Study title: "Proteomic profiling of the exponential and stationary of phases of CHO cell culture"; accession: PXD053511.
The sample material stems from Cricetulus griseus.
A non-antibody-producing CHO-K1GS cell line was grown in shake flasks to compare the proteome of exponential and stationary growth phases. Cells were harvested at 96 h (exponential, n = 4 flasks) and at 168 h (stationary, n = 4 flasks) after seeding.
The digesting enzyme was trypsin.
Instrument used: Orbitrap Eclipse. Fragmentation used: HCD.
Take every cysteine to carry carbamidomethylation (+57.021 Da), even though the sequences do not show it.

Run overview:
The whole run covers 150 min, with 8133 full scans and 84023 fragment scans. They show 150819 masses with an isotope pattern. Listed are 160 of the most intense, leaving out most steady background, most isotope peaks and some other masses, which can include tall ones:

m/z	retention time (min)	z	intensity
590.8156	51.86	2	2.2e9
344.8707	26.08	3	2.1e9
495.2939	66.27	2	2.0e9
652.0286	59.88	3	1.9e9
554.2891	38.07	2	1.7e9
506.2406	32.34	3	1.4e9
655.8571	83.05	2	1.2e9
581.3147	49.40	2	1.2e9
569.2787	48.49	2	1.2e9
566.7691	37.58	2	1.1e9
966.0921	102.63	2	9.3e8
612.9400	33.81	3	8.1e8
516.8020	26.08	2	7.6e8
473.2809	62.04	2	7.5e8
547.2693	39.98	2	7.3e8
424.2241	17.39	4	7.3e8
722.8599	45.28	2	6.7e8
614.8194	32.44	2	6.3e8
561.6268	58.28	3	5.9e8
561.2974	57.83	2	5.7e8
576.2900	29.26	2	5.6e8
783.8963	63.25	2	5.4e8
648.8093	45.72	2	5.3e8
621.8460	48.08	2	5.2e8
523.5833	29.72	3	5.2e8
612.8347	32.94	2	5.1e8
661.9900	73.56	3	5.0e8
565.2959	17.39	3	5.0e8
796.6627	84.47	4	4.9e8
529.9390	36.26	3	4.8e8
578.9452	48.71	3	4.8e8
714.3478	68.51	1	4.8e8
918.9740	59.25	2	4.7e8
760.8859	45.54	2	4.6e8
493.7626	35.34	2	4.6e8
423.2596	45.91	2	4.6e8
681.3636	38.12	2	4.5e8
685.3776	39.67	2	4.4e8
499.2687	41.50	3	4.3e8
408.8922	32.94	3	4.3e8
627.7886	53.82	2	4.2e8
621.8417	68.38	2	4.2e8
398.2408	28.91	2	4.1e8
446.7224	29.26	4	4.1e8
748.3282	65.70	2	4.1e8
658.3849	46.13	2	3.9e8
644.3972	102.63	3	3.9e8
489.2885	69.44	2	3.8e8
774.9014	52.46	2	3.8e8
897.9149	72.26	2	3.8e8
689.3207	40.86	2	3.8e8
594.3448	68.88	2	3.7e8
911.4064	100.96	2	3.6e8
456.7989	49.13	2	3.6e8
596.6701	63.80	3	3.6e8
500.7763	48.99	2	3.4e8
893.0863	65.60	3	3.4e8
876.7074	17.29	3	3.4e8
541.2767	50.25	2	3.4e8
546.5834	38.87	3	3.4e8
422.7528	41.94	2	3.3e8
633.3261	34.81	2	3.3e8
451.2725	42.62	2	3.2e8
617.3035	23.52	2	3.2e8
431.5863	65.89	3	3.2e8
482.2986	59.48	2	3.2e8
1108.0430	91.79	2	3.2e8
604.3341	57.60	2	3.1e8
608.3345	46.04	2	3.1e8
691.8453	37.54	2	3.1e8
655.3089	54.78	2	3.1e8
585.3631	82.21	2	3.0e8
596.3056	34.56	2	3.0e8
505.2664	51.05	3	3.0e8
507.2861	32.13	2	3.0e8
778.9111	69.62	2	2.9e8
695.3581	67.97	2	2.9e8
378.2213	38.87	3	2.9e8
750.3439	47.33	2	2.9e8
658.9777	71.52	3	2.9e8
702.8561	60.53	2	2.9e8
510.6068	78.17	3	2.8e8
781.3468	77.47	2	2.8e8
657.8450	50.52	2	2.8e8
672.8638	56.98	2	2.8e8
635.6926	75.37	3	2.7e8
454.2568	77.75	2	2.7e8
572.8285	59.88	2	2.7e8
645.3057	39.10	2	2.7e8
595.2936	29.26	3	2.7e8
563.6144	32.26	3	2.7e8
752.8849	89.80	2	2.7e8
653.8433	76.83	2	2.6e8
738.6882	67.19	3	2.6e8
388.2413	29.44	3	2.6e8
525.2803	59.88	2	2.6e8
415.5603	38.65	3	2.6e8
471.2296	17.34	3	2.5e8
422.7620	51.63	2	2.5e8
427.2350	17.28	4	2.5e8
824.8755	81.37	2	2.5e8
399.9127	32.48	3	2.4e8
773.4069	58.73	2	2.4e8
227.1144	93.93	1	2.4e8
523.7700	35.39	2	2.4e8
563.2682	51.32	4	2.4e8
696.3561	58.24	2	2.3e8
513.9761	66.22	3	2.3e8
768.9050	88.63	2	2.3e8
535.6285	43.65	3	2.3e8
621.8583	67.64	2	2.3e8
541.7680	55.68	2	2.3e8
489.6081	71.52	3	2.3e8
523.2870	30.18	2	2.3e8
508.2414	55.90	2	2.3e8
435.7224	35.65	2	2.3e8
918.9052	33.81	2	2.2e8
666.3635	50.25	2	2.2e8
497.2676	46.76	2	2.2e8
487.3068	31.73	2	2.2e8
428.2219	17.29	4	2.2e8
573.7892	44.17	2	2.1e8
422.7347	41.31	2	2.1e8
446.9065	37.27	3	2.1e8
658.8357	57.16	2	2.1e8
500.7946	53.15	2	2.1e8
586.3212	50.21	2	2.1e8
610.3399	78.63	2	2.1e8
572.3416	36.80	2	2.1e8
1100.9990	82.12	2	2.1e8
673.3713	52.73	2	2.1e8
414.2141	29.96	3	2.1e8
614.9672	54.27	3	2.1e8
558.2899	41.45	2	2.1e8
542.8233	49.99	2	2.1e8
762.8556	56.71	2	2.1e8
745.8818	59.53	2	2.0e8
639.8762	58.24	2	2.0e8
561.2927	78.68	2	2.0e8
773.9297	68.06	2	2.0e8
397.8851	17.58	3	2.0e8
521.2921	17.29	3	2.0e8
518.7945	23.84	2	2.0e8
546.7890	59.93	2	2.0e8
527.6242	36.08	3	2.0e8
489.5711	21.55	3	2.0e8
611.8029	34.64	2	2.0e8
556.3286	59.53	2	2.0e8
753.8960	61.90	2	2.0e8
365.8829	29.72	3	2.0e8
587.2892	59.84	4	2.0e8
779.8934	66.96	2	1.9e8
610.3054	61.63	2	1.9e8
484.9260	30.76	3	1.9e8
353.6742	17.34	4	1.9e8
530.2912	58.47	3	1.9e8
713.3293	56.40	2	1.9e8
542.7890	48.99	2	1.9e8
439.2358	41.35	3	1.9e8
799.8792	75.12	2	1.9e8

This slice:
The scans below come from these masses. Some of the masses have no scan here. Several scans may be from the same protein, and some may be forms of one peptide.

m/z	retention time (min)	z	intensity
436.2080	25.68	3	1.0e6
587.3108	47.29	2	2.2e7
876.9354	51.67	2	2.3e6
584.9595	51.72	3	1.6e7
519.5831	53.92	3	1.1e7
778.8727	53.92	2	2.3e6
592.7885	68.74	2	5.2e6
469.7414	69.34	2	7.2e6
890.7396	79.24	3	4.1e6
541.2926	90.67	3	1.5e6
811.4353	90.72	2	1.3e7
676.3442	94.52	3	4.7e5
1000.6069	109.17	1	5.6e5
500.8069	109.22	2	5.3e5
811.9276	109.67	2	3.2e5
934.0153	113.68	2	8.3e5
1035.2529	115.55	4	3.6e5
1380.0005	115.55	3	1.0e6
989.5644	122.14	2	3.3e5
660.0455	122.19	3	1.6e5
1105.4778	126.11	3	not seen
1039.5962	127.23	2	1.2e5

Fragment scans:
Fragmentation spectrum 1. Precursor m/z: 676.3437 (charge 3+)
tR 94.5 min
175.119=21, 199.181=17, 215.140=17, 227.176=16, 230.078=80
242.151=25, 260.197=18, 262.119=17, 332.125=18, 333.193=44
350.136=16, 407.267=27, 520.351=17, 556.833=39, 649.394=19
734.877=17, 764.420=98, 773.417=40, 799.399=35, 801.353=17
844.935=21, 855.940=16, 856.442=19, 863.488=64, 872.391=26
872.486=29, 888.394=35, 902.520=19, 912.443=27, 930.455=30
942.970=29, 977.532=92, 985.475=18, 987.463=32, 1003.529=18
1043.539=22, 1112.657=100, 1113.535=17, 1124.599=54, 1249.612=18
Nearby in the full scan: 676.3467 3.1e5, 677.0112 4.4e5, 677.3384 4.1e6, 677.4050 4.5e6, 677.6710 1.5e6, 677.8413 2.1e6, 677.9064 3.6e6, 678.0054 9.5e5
Peak annotations: y2 at 333.193, y6 at 801.353, y7 at 872.391, y8 at 985.475, y9 at 1113.535, y12^2 at 734.877, y13^2 at 799.399, y14^2 at 855.940, y16^2 at 942.970, y14^2 M+1 at 856.442
Potential peptides:
* AASSLEELLQIAHSEDWK | 0.99
Looks chimeric with: RLEDLSESIVNDFAYMK (3+, m/z 677.34): y7 at 888.394, b8 at 930.455, y8 at 987.463, b9 at 1043.539

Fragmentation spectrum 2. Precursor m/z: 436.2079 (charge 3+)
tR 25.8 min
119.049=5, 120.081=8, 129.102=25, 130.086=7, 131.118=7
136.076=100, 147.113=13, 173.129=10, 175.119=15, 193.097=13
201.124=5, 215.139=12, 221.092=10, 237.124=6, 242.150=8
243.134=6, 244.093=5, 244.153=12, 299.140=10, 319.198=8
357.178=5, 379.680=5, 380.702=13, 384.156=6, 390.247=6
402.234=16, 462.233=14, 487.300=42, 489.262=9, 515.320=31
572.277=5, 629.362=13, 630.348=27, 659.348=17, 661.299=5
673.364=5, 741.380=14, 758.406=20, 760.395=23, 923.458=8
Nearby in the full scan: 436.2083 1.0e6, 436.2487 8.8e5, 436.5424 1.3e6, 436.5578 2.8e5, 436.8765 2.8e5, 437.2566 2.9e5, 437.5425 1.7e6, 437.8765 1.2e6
Peak annotations: y1 at 175.119, y3 at 390.247, y4 at 487.300, y4^2 at 244.153, y6 at 659.348, y7 at 760.395, y7^2 at 380.702, y8 at 923.458, y8^2 at 462.233, y10^2 at 572.277, b2 at 221.092, b3 at 384.156, a2 at 193.097, immonium Y at 136.076
Potential peptides:
* YGYYTGDPSKR | 0.99

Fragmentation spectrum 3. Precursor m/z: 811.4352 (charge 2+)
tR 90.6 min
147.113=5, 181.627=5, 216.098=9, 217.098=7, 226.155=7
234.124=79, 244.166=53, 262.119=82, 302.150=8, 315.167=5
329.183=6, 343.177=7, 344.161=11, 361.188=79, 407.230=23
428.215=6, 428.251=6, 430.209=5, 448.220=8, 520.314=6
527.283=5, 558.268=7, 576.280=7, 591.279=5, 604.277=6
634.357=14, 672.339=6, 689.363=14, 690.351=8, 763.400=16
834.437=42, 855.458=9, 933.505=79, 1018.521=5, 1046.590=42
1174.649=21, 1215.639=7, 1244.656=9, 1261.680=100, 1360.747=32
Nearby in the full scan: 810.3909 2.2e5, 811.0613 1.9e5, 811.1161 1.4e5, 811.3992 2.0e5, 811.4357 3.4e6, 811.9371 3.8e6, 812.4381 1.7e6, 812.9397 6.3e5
Peak annotations: y1 at 147.113, y2 at 244.166, y3 at 407.230, y4 at 520.314, y5 at 634.357, y6 at 763.400, y7 at 834.437, y8 at 933.505, y9 at 1046.590, y10 at 1174.649, y11 at 1261.680, y12 at 1360.747, b2 at 262.119, b3 at 361.188, b4 at 448.220, b5 at 576.280, b6 at 689.363, b11 at 1215.639, y2-H2O at 226.155, y11-NH3 at 1244.656, b3-H2O at 343.177, b3-NH3 at 344.161, b4-H2O at 430.209, b5-H2O at 558.268, b6-NH3 at 672.339, a2 at 234.124, int(SQ) at 216.098, int(VSQ) at 315.167, int(SQI) at 329.183, int(AENL) at 428.215, int(VSQI) at 428.251
Potential peptides:
* NFVSQIVAENLYPK | 0.99

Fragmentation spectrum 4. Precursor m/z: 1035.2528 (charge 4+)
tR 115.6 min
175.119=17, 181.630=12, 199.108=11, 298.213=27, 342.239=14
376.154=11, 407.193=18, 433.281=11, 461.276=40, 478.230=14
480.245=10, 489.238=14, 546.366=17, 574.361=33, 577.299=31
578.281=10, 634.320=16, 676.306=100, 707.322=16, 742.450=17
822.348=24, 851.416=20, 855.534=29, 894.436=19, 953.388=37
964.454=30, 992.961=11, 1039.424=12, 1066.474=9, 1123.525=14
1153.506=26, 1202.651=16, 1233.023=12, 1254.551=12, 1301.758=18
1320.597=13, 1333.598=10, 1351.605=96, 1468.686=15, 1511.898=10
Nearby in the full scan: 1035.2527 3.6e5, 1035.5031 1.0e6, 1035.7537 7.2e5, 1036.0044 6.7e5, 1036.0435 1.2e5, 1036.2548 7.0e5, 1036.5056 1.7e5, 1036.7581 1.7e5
Peak annotations: y6 at 578.281, y7 at 707.322, y8 at 822.348, y9 at 953.388, y10 at 1066.474, y11 at 1153.506, y12 at 1254.551, y13 at 1351.605, y13^2 at 676.306, y19^2 at 964.454, y20^2 at 992.961, b3 at 298.213, b4 at 461.276, b5 at 574.361, b8 at 855.534, y13-H2O at 1333.598, a4 at 433.281, a5 at 546.366, int(PT) at 199.108, int(PPPD) at 407.193, int(PPPDA) at 478.230, int(PPDAV) at 480.245, int(PPPDAV) at 577.299
Potential peptides:
* ALLYLPIAPEVEDPEENPYGPPPDAVPTSLMDEGASSEK | 0.90

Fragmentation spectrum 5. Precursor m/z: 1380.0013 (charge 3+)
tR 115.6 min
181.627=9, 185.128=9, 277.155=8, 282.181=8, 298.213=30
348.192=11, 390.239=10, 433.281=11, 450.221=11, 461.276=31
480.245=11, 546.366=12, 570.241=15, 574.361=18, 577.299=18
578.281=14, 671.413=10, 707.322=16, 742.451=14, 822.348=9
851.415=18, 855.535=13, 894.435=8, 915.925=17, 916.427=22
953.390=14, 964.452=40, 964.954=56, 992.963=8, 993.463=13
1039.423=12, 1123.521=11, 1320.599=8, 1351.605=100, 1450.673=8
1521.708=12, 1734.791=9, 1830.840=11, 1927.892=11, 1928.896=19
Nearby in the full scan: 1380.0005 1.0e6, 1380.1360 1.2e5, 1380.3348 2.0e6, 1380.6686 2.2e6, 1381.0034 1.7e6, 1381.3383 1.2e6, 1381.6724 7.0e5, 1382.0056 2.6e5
Same neutral mass as scan 4, at another charge and at about the same time. Shared peaks include that scan's b8, y6, y7, y8, y9, y13, y19^2 and y20^2.
Peak annotations: y4 at 450.221, y6 at 578.281, y7 at 707.322, y8 at 822.348, y9 at 953.390, y13 at 1351.605, y14 at 1450.673, y15 at 1521.708, y18 at 1830.840, y18^2 at 915.925, y19 at 1927.892, y19^2 at 964.452, y20^2 at 992.963, b2 at 185.128, b3 at 298.213, b4 at 461.276, b5 at 574.361, b6 at 671.413, b8 at 855.535, a4 at 433.281, a5 at 546.366, int(LY) at 277.155, int(PIA) at 282.181, int(LLY) at 390.239, int(PPDAV) at 480.245, int(PEVED) at 570.241, int(PPPDAV) at 577.299, y18^2 M+1 at 916.427, y19^2 M+1 at 964.954, y20^2 M+1 at 993.463, y19 M+1 at 1928.896
Potential peptides:
* ALLYLPIAPEVEDPEENPYGPPPDAVPTSLMDEGASSEK | 0.90

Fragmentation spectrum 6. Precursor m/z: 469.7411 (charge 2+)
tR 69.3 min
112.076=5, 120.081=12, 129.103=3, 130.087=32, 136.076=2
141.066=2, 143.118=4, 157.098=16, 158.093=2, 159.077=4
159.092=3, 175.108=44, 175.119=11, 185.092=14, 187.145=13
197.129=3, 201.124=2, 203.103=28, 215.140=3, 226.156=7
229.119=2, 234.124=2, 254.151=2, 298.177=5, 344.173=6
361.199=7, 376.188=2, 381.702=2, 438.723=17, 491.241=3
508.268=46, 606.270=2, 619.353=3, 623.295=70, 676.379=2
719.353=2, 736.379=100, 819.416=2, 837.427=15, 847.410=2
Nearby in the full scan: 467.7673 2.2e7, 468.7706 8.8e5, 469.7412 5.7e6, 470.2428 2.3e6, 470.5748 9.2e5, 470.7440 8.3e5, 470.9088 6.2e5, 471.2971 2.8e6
Peak annotations: y1 at 175.119, y2 at 361.199, y3 at 508.268, y4 at 623.295, y5 at 736.379, y6 at 837.427, b2 at 203.103, y1-NH3 at 158.093, y2-NH3 at 344.173, y3-NH3 at 491.241, y4-NH3 at 606.270, y5-NH3 at 719.353, y6-H2O at 819.416, b2-H2O at 185.092, b3-H2O at 298.177, a2 at 175.108, int(TL-CO) at 187.145, int(TL-H2O) at 197.129, int(LD-CO) at 201.124, int(TL) at 215.140, int(LD) at 229.119, int(LDF) at 376.188, immonium F at 120.081, immonium W at 159.092
Potential peptides:
* TTLDFWR | 0.99

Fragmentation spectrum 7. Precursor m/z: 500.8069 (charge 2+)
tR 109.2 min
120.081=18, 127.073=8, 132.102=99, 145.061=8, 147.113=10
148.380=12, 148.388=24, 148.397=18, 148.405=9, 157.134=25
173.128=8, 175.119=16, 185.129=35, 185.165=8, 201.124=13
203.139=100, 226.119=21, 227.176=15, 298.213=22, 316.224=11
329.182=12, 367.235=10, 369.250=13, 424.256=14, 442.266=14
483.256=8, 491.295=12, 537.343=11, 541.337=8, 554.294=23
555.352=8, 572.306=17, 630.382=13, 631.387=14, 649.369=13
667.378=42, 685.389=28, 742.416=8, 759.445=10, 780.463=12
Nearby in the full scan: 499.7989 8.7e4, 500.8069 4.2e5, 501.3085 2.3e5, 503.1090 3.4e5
Peak annotations: y1 at 132.102, y2 at 203.139, y3 at 316.224, b2 at 145.061, b7 at 572.306, b8 at 685.389, y2-H2O at 185.129, y3-H2O at 298.213, b3-H2O at 226.119, b6-H2O at 483.256, b7-H2O at 554.294, b8-H2O at 667.378, b9-H2O at 780.463, int(SI-CO) at 173.128, int(SI) at 201.124, int(LL) at 227.176, int(GSIA) at 329.182, int(ALLA) at 369.250
Potential peptides:
* GSVGSIALLAL | 0.99

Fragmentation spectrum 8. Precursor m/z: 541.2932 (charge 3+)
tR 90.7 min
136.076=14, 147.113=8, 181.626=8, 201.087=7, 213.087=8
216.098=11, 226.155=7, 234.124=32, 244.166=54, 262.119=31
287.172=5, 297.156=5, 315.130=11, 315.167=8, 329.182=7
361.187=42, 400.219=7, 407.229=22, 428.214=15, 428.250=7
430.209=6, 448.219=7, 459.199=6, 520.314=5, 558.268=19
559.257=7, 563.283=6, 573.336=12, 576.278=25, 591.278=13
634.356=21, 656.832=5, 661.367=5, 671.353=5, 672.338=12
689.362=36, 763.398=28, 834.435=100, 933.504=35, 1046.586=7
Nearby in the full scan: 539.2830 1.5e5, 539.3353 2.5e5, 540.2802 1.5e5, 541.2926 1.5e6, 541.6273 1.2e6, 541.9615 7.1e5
The same neutral mass as scan 3, at another charge and at about the same time. Shared peaks include that scan's y2, y3, y4, y5, y6, y7, y8 and y9.
Peak annotations: y1 at 147.113, y2 at 244.166, y3 at 407.229, y4 at 520.314, y5 at 634.356, y6 at 763.398, y7 at 834.435, y8 at 933.504, y9 at 1046.586, b2 at 262.119, b3 at 361.187, b4 at 448.219, b5 at 576.278, b6 at 689.362, y2-H2O at 226.155, b4-H2O at 430.209, b5-H2O at 558.268, b5-NH3 at 559.257, b6-H2O at 671.353, b6-NH3 at 672.338, a2 at 234.124, a6 at 661.367, int(AE) at 201.087, int(SQ) at 216.098, int(VSQ-H2O) at 297.156, int(AEN) at 315.130, int(VSQ) at 315.167, int(SQI) at 329.182, int(AENL) at 428.214, int(VSQI) at 428.250, immonium Y at 136.076
Potential peptides:
* NFVSQIVAENLYPK | 0.99

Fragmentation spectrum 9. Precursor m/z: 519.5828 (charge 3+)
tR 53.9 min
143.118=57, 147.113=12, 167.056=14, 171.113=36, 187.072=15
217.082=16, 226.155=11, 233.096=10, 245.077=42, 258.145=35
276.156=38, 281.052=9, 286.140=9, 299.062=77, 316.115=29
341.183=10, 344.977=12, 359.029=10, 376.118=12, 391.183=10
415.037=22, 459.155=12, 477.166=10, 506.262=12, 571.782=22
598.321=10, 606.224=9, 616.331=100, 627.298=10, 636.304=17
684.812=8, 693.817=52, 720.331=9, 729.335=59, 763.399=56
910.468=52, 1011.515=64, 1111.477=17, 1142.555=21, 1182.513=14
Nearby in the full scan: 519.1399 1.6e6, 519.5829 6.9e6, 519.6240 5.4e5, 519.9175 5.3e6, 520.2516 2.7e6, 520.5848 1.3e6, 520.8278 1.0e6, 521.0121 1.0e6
Peak annotations: y1 at 147.113, y2 at 276.156, y3 at 391.183, y5 at 616.331, y6 at 763.399, y7 at 910.468, y8 at 1011.515, y8^2 at 506.262, y9 at 1142.555, y9^2 at 571.782, y10^2 at 636.304, y11^2 at 693.817, y12^2 at 729.335, b2 at 171.113, b3 at 286.140, y5-H2O at 598.321, y10-H2O^2 at 627.298, y11-H2O^2 at 684.812, y12-H2O^2 at 720.331, a2 at 143.118, a3 at 258.145, int(AD) at 187.072, int(DE-CO) at 217.082, int(PK) at 226.155, int(MT) at 233.096, int(DE) at 245.077, int(ADE) at 316.115, int(PKD) at 341.183, int(DEM) at 376.118, int(DEMT) at 477.166
Potential peptides:
* VADEMTFFPKDEK | 0.99

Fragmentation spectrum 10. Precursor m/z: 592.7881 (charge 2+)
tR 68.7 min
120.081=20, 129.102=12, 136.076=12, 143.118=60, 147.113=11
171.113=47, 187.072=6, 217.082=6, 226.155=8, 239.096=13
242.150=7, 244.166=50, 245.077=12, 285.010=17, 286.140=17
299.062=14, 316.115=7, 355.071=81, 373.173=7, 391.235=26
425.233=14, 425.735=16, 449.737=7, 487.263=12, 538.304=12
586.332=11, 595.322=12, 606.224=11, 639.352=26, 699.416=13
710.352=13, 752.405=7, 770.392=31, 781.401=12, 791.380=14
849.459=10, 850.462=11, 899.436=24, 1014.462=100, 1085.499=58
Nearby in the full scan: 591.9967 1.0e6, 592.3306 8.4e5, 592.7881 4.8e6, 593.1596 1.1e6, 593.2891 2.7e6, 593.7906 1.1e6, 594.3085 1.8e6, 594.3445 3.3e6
Against scan 9, the neutral mass is about 372.16 Da lighter. Recurring here: scan 9's b2, b3 and y1. Moved by the same mass: scan 9's y5 to 244.166 (y2 here), y6 to 391.235 (y3 here), y7 to 538.304 (y4 here), y8 to 639.352 (y5 here), y9 to 770.392 (y6 here).
Peak annotations: y1 at 147.113, y2 at 244.166, y3 at 391.235, y4 at 538.304, y5 at 639.352, y6 at 770.392, y7 at 899.436, y8 at 1014.462, y9 at 1085.499, b2 at 171.113, b3 at 286.140, y1-H2O at 129.102, y2-H2O at 226.155, a2 at 143.118, int(AD) at 187.072, int(DE-CO) at 217.082, int(DE) at 245.077, int(ADE) at 316.115, immonium F at 120.081
Potential peptides:
* VADEMTFFPK | 0.99
Looks chimeric with: SGIDILVGTPGR (2+, m/z 592.84): b4 at 373.173, y5 at 487.263, y6 at 586.332, y7 at 699.416

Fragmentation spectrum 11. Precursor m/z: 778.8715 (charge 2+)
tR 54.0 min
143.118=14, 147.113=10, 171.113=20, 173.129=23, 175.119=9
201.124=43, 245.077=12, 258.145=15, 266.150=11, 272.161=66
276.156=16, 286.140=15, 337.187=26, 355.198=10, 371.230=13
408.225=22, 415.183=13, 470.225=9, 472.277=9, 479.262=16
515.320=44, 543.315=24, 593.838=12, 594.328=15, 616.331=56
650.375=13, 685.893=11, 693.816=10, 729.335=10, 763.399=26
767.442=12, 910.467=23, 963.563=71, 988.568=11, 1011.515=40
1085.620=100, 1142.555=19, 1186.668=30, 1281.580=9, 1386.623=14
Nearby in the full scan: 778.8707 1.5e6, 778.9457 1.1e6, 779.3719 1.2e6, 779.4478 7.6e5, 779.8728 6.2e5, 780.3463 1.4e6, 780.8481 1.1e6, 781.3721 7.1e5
The same neutral mass as scan 9, in a different charge state and at about the same time. Shared peaks include scan 9's y2, y5, y6, y7, y8, y9, y11^2 and y12^2.
Peak annotations: y1 at 147.113, y2 at 276.156, y5 at 616.331, y6 at 763.399, y7 at 910.467, y8 at 1011.515, y9 at 1142.555, y11 at 1386.623, y11^2 at 693.816, y12^2 at 729.335, b2 at 171.113, b3 at 286.140, b4 at 415.183, b11 at 1281.580, a2 at 143.118, a3 at 258.145, int(PKDE) at 470.225
Potential peptides:
* VADEMTFFPKDEK | 0.99

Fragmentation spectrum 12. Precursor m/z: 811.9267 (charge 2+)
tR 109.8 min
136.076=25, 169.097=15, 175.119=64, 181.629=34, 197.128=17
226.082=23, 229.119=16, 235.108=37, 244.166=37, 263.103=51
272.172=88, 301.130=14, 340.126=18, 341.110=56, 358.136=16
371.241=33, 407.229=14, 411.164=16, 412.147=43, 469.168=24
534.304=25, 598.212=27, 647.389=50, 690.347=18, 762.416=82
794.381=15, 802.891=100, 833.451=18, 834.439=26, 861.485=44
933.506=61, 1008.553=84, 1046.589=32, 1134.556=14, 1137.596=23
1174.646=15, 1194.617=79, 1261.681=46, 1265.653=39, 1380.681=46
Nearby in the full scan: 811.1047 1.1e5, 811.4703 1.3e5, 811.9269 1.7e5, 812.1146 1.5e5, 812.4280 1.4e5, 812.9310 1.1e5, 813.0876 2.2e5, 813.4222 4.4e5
Compared with scan 8, this peptide measures about 0.98 Da heavier. Shared peaks include scan 8's y2, y3, y7, y8 and y9. Shifted by that mass: scan 8's b2 to 263.103, b6 to 690.347.
Peak annotations: y2 at 244.166, y3 at 407.229, y7 at 834.439, y8 at 933.506, y9 at 1046.589, y10 at 1174.646, y11 at 1261.681, b2 at 263.103, b6 at 690.347, a2 at 235.108, immonium Y at 136.076
Potential peptides:
* N[Deamidated]FVSQIVAENLYPK | 0.95

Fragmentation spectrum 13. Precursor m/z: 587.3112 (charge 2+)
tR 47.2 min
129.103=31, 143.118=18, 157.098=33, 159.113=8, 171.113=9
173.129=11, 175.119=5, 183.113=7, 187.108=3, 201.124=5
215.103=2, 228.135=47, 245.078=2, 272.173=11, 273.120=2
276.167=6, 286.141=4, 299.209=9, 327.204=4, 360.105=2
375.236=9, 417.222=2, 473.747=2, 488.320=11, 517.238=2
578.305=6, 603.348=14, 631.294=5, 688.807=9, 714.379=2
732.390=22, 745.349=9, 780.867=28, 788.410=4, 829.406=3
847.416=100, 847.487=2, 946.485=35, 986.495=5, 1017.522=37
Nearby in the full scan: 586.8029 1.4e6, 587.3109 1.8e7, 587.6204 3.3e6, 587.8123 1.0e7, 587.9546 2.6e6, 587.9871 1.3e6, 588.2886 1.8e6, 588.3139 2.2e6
Peak annotations: y1 at 175.119, y2 at 276.167, y3 at 375.236, y4 at 488.320, y5 at 603.348, y6 at 732.390, y7 at 847.416, y8 at 946.485, y8^2 at 473.747, y9 at 1017.522, b2 at 157.098, b3 at 228.135, b4 at 327.204, y6-H2O at 714.379, y7-H2O at 829.406, a2 at 129.103, a4 at 299.209, precursor-H2O^2 at 578.305, int(VA-CO) at 143.118, int(VA) at 171.113, int(VT-CO) at 173.129, int(VT-H2O) at 183.113, int(VD-CO) at 187.108, int(VT) at 201.124, int(VD) at 215.103, int(DE) at 245.078, int(AVD) at 286.141, int(DED) at 360.105
Potential peptides:
* GVAVDEDIVTR | 0.99

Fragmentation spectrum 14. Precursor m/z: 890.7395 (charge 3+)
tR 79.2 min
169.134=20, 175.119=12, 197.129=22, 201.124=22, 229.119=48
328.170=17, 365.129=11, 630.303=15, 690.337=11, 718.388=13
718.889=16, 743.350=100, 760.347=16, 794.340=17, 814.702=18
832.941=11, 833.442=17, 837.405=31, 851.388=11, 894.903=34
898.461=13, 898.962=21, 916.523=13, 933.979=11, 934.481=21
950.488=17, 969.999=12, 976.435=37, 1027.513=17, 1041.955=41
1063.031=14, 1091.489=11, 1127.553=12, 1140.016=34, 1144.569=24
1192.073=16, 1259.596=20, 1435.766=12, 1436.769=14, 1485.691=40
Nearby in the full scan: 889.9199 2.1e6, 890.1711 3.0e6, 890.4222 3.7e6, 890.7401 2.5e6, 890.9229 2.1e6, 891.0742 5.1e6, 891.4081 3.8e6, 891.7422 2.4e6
Peak annotations: y1 at 175.119, y5 at 690.337, y6 at 837.405, y7 at 950.488, y9 at 1144.569, y10 at 1259.596, y10^2 at 630.303, y12 at 1485.691, y12^2 at 743.350, y14^2 at 851.388, y15^2 at 894.903, y16^2 at 976.435, y17^2 at 1041.955, y18^2 at 1091.489, y19^2 at 1140.016, y19^3 at 760.347, y20^3 at 814.702, b2 at 229.119, y9-NH3 at 1127.553, a2 at 201.124, int(PV-CO) at 169.134, int(PV) at 197.129, int(PVM) at 328.170
Potential peptides:
* VEYPVMYSTDPEN[Deamidated]GHIFNCIQR | 0.99

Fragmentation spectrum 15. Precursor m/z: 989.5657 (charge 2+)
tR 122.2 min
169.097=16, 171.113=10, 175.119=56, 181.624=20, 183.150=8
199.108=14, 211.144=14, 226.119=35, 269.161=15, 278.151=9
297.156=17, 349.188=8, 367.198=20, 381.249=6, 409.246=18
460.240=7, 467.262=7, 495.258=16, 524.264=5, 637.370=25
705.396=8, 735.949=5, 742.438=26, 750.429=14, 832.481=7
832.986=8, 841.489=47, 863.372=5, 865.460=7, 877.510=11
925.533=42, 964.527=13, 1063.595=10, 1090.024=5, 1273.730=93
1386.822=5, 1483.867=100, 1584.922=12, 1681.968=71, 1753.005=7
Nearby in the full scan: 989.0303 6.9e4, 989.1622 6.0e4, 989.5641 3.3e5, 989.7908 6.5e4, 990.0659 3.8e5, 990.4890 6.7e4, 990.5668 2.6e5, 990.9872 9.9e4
Peak annotations: y1 at 175.119, y3 at 524.264, y5 at 750.429, y6 at 865.460, y7 at 964.527, y8 at 1063.595, y10 at 1273.730, y10^2 at 637.370, y11 at 1386.822, y12 at 1483.867, y12^2 at 742.438, y13 at 1584.922, y14 at 1681.968, y14^2 at 841.489, y15 at 1753.005, y16^2 at 925.533, b3 at 226.119, b4 at 297.156, b6 at 495.258, b8 at 705.396, y14-H2O^2 at 832.481, a4 at 269.161, a6 at 467.262, int(AP) at 169.097, int(PT-CO) at 171.113, int(PL-CO) at 183.150, int(PT) at 199.108, int(PL) at 211.144, int(PAPT) at 367.198, int(PTPL) at 409.246, y14-H2O^2 M+1 at 832.986
Potential peptides:
* GAPAPTPLPLVVDLLYWR | 0.99

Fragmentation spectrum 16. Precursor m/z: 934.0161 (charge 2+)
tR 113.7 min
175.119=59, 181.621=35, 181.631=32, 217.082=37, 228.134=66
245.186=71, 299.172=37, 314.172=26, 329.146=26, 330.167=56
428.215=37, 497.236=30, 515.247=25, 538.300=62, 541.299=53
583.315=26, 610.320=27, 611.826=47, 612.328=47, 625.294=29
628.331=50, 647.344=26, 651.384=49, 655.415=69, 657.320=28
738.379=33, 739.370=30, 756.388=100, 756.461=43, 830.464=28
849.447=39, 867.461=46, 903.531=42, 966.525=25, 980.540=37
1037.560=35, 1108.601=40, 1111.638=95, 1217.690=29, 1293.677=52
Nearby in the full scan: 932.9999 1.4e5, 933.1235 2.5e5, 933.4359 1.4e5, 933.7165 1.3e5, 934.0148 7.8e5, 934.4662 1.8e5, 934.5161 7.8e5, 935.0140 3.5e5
Peak annotations: y2 at 245.186, y9 at 830.464, y12 at 1111.638, b2 at 228.134, b3 at 299.172, b4 at 428.215, b5 at 541.299, b6 at 628.331, b7 at 756.388, b9 at 966.525, b10 at 1037.560, b11 at 1108.601, b14 at 1293.677, b6-H2O at 610.320, b7-H2O at 738.379, b7-NH3 at 739.370, int(SE) at 217.082, int(AEL) at 314.172, int(QAE) at 329.146, int(ELS) at 330.167
Potential peptides:
* VQAELSQPLAAGGAISELL | 0.99

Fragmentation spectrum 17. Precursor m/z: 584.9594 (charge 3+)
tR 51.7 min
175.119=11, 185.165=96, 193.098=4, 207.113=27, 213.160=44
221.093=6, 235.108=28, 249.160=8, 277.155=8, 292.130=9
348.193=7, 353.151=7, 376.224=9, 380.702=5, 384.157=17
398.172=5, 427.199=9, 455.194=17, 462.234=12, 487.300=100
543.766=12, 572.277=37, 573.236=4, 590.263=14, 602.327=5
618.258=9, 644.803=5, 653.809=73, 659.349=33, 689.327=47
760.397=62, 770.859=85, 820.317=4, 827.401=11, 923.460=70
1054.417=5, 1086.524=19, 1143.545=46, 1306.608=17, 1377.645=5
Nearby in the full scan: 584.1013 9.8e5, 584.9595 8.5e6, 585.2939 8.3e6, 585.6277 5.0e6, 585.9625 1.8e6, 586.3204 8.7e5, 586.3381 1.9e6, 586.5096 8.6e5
Relative to scan 2, this peptide measures about 446.25 Da heavier. Shared peaks include that scan's y1, y4, y6, y7, y7^2, y8, y8^2 and y10^2.
Peak annotations: y1 at 175.119, y4 at 487.300, y5 at 602.327, y6 at 659.349, y7 at 760.397, y7^2 at 380.702, y8 at 923.460, y8^2 at 462.234, y9 at 1086.524, y9^2 at 543.766, y10 at 1143.545, y10^2 at 572.277, y11 at 1306.608, y11^2 at 653.809, y12 at 1377.645, y12^2 at 689.327, y13^2 at 770.859, y14^2 at 827.401, b2 at 213.160, b3 at 376.224, y11-H2O^2 at 644.803, a2 at 185.165, int(YG-CO) at 193.098, int(YA-CO) at 207.113, int(YG) at 221.093, int(YA) at 235.108, int(LY-CO) at 249.160, int(LY) at 277.155, int(AYG) at 292.130, int(LYA) at 348.193, int(YGY) at 384.157, int(YAY) at 398.172, int(YAYG) at 455.194
Potential peptides:
* VLYAYGYYTGDPSKR | 0.99

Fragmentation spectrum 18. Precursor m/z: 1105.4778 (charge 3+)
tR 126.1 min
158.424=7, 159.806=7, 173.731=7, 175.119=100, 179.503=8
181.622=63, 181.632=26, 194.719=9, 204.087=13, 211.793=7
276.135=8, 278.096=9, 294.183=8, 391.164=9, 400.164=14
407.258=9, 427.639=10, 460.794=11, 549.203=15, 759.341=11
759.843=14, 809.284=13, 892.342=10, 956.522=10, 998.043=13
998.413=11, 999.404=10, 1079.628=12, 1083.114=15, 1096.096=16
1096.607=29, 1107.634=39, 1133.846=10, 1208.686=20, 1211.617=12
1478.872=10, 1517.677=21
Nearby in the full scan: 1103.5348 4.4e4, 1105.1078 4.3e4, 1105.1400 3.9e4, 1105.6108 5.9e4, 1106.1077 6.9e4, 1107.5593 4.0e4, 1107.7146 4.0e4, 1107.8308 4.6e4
Peak annotations: no assignments
Potential peptides: unknown

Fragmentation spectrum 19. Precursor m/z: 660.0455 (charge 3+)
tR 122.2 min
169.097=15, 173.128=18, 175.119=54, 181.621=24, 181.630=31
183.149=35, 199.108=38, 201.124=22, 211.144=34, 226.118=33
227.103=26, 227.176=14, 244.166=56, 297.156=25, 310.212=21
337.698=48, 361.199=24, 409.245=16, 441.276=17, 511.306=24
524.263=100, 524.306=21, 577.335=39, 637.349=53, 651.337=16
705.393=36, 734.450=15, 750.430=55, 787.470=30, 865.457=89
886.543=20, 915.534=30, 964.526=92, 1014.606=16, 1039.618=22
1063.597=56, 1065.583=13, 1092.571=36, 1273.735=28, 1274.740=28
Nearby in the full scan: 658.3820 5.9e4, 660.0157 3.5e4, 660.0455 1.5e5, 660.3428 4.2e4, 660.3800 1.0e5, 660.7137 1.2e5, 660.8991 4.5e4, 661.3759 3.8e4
Same neutral mass as scan 15, in a different charge state and at about the same time. Shared peaks include that scan's b8, y1, y3, y5, y6, y7, y8 and y10.
Peak annotations: y1 at 175.119, y2 at 361.199, y3 at 524.263, y4 at 637.349, y5 at 750.430, y6 at 865.457, y7 at 964.526, y8 at 1063.597, y10 at 1273.735, b3 at 226.118, b4 at 297.156, b8 at 705.393, b10 at 915.534, b11 at 1014.606, int(AP) at 169.097, int(PL-CO) at 183.149, int(PT) at 199.108, int(PL) at 211.144, int(LL) at 227.176, int(PLV) at 310.212, int(PTPL) at 409.245, int(PLVVD) at 524.306, int(PAPTPL) at 577.335, y10 M+1 at 1274.740
Potential peptides:
* GAPAPTPLPLVVDLLYWR | 0.99

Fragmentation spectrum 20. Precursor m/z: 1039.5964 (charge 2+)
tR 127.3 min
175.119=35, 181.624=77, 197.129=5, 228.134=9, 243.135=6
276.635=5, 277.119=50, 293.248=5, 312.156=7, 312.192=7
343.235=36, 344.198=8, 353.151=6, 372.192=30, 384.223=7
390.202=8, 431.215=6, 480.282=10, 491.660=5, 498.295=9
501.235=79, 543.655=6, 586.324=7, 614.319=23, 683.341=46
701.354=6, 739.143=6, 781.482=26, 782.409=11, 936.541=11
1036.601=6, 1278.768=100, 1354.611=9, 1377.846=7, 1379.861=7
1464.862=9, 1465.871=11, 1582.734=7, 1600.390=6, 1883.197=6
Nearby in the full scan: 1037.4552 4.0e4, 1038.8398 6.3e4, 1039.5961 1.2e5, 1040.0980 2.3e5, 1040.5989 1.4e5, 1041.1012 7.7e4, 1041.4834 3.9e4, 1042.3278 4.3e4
Peak annotations: y3 at 343.235, y7 at 781.482, y12 at 1278.768, y13 at 1377.846, y14 at 1464.862, b3 at 372.192, b4 at 501.235, b5 at 614.319, b6 at 701.354, b6-H2O at 683.341, b7-H2O at 782.409, a2 at 197.129, a3 at 344.198, a5 at 586.324, int(EI) at 243.135, int(FE) at 277.119, int(PLT) at 312.192, int(LFE) at 390.202, int(PLTSV) at 498.295, y14 M+1 at 1465.871
Potential peptides:
* [Gln->pyro-Glu]-QLFEISVPLTSVPELVPVK | 0.90

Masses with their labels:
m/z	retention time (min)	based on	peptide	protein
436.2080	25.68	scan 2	YGYYTGDPSKR	Mgst3
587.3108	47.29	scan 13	GVAVDEDIVTR	Tor1b
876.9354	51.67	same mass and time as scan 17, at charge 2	VLYAYGYYTGDPSKR	Mgst3
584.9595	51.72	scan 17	VLYAYGYYTGDPSKR	Mgst3
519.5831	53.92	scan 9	VADEMTFFPKDEK	Tor1b
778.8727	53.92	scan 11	VADEMTFFPKDEK	Tor1b
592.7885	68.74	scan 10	VADEMTFFPK	Tor1b
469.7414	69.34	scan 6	TTLDFWR	Tor1b
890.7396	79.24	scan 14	VEYPVMYSTDPEN[Deamidated]GHIFNCIQR	Mgst3
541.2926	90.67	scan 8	NFVSQIVAENLYPK	Tor1b
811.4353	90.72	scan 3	NFVSQIVAENLYPK	Tor1b
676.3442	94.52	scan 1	AASSLEELLQIAHSEDWK	Vegfd
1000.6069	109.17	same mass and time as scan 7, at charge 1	GSVGSIALLAL	Mgst3
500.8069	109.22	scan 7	GSVGSIALLAL	Mgst3
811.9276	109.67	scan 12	N[Deamidated]FVSQIVAENLYPK	Tor1b
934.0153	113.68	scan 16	VQAELSQPLAAGGAISELL	Rbbp5
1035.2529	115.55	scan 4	ALLYLPIAPEVEDPEENPYGPPPDAVPTSLMDEGASSEK	Rbbp5
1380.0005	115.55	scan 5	ALLYLPIAPEVEDPEENPYGPPPDAVPTSLMDEGASSEK	Rbbp5
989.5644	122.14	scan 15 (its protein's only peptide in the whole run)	GAPAPTPLPLVVDLLYWR	Rtn4 (rests on one peptide)
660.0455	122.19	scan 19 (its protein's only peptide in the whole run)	GAPAPTPLPLVVDLLYWR	Rtn4 (rests on one peptide)
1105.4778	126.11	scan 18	not assigned	-
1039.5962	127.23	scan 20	[Gln->pyro-Glu]-QLFEISVPLTSVPELVPVK	Vegfd

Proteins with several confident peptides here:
- Scans 1 and 20: 2 peptides of Vascular endothelial growth factor D (Vegfd, A0A8C2M000). These scans cover residues 51-68 and 169-187 of its 358 residues.
- Scans 2, 7, 14 and 17: 4 peptides of Glutathione S-transferase 3, mitochondrial (Mgst3, G3HPP3). These scans cover residues 38-59, 98-112 and 115-125 of its 152 residues.
- Scans 3, 6, 8, 9, 10, 11, 12 and 13: 5 peptides of Torsin (Tor1b, A0A8C2N1C1). These scans cover residues 113-126, 221-227 and 293-316 of its 333 residues.
- Scans 4, 5 and 16: 2 peptides of Retinoblastoma-binding protein 5 (Rbbp5, G3HAX2). These scans cover residues 398-436 and 520-538 of its 538 residues.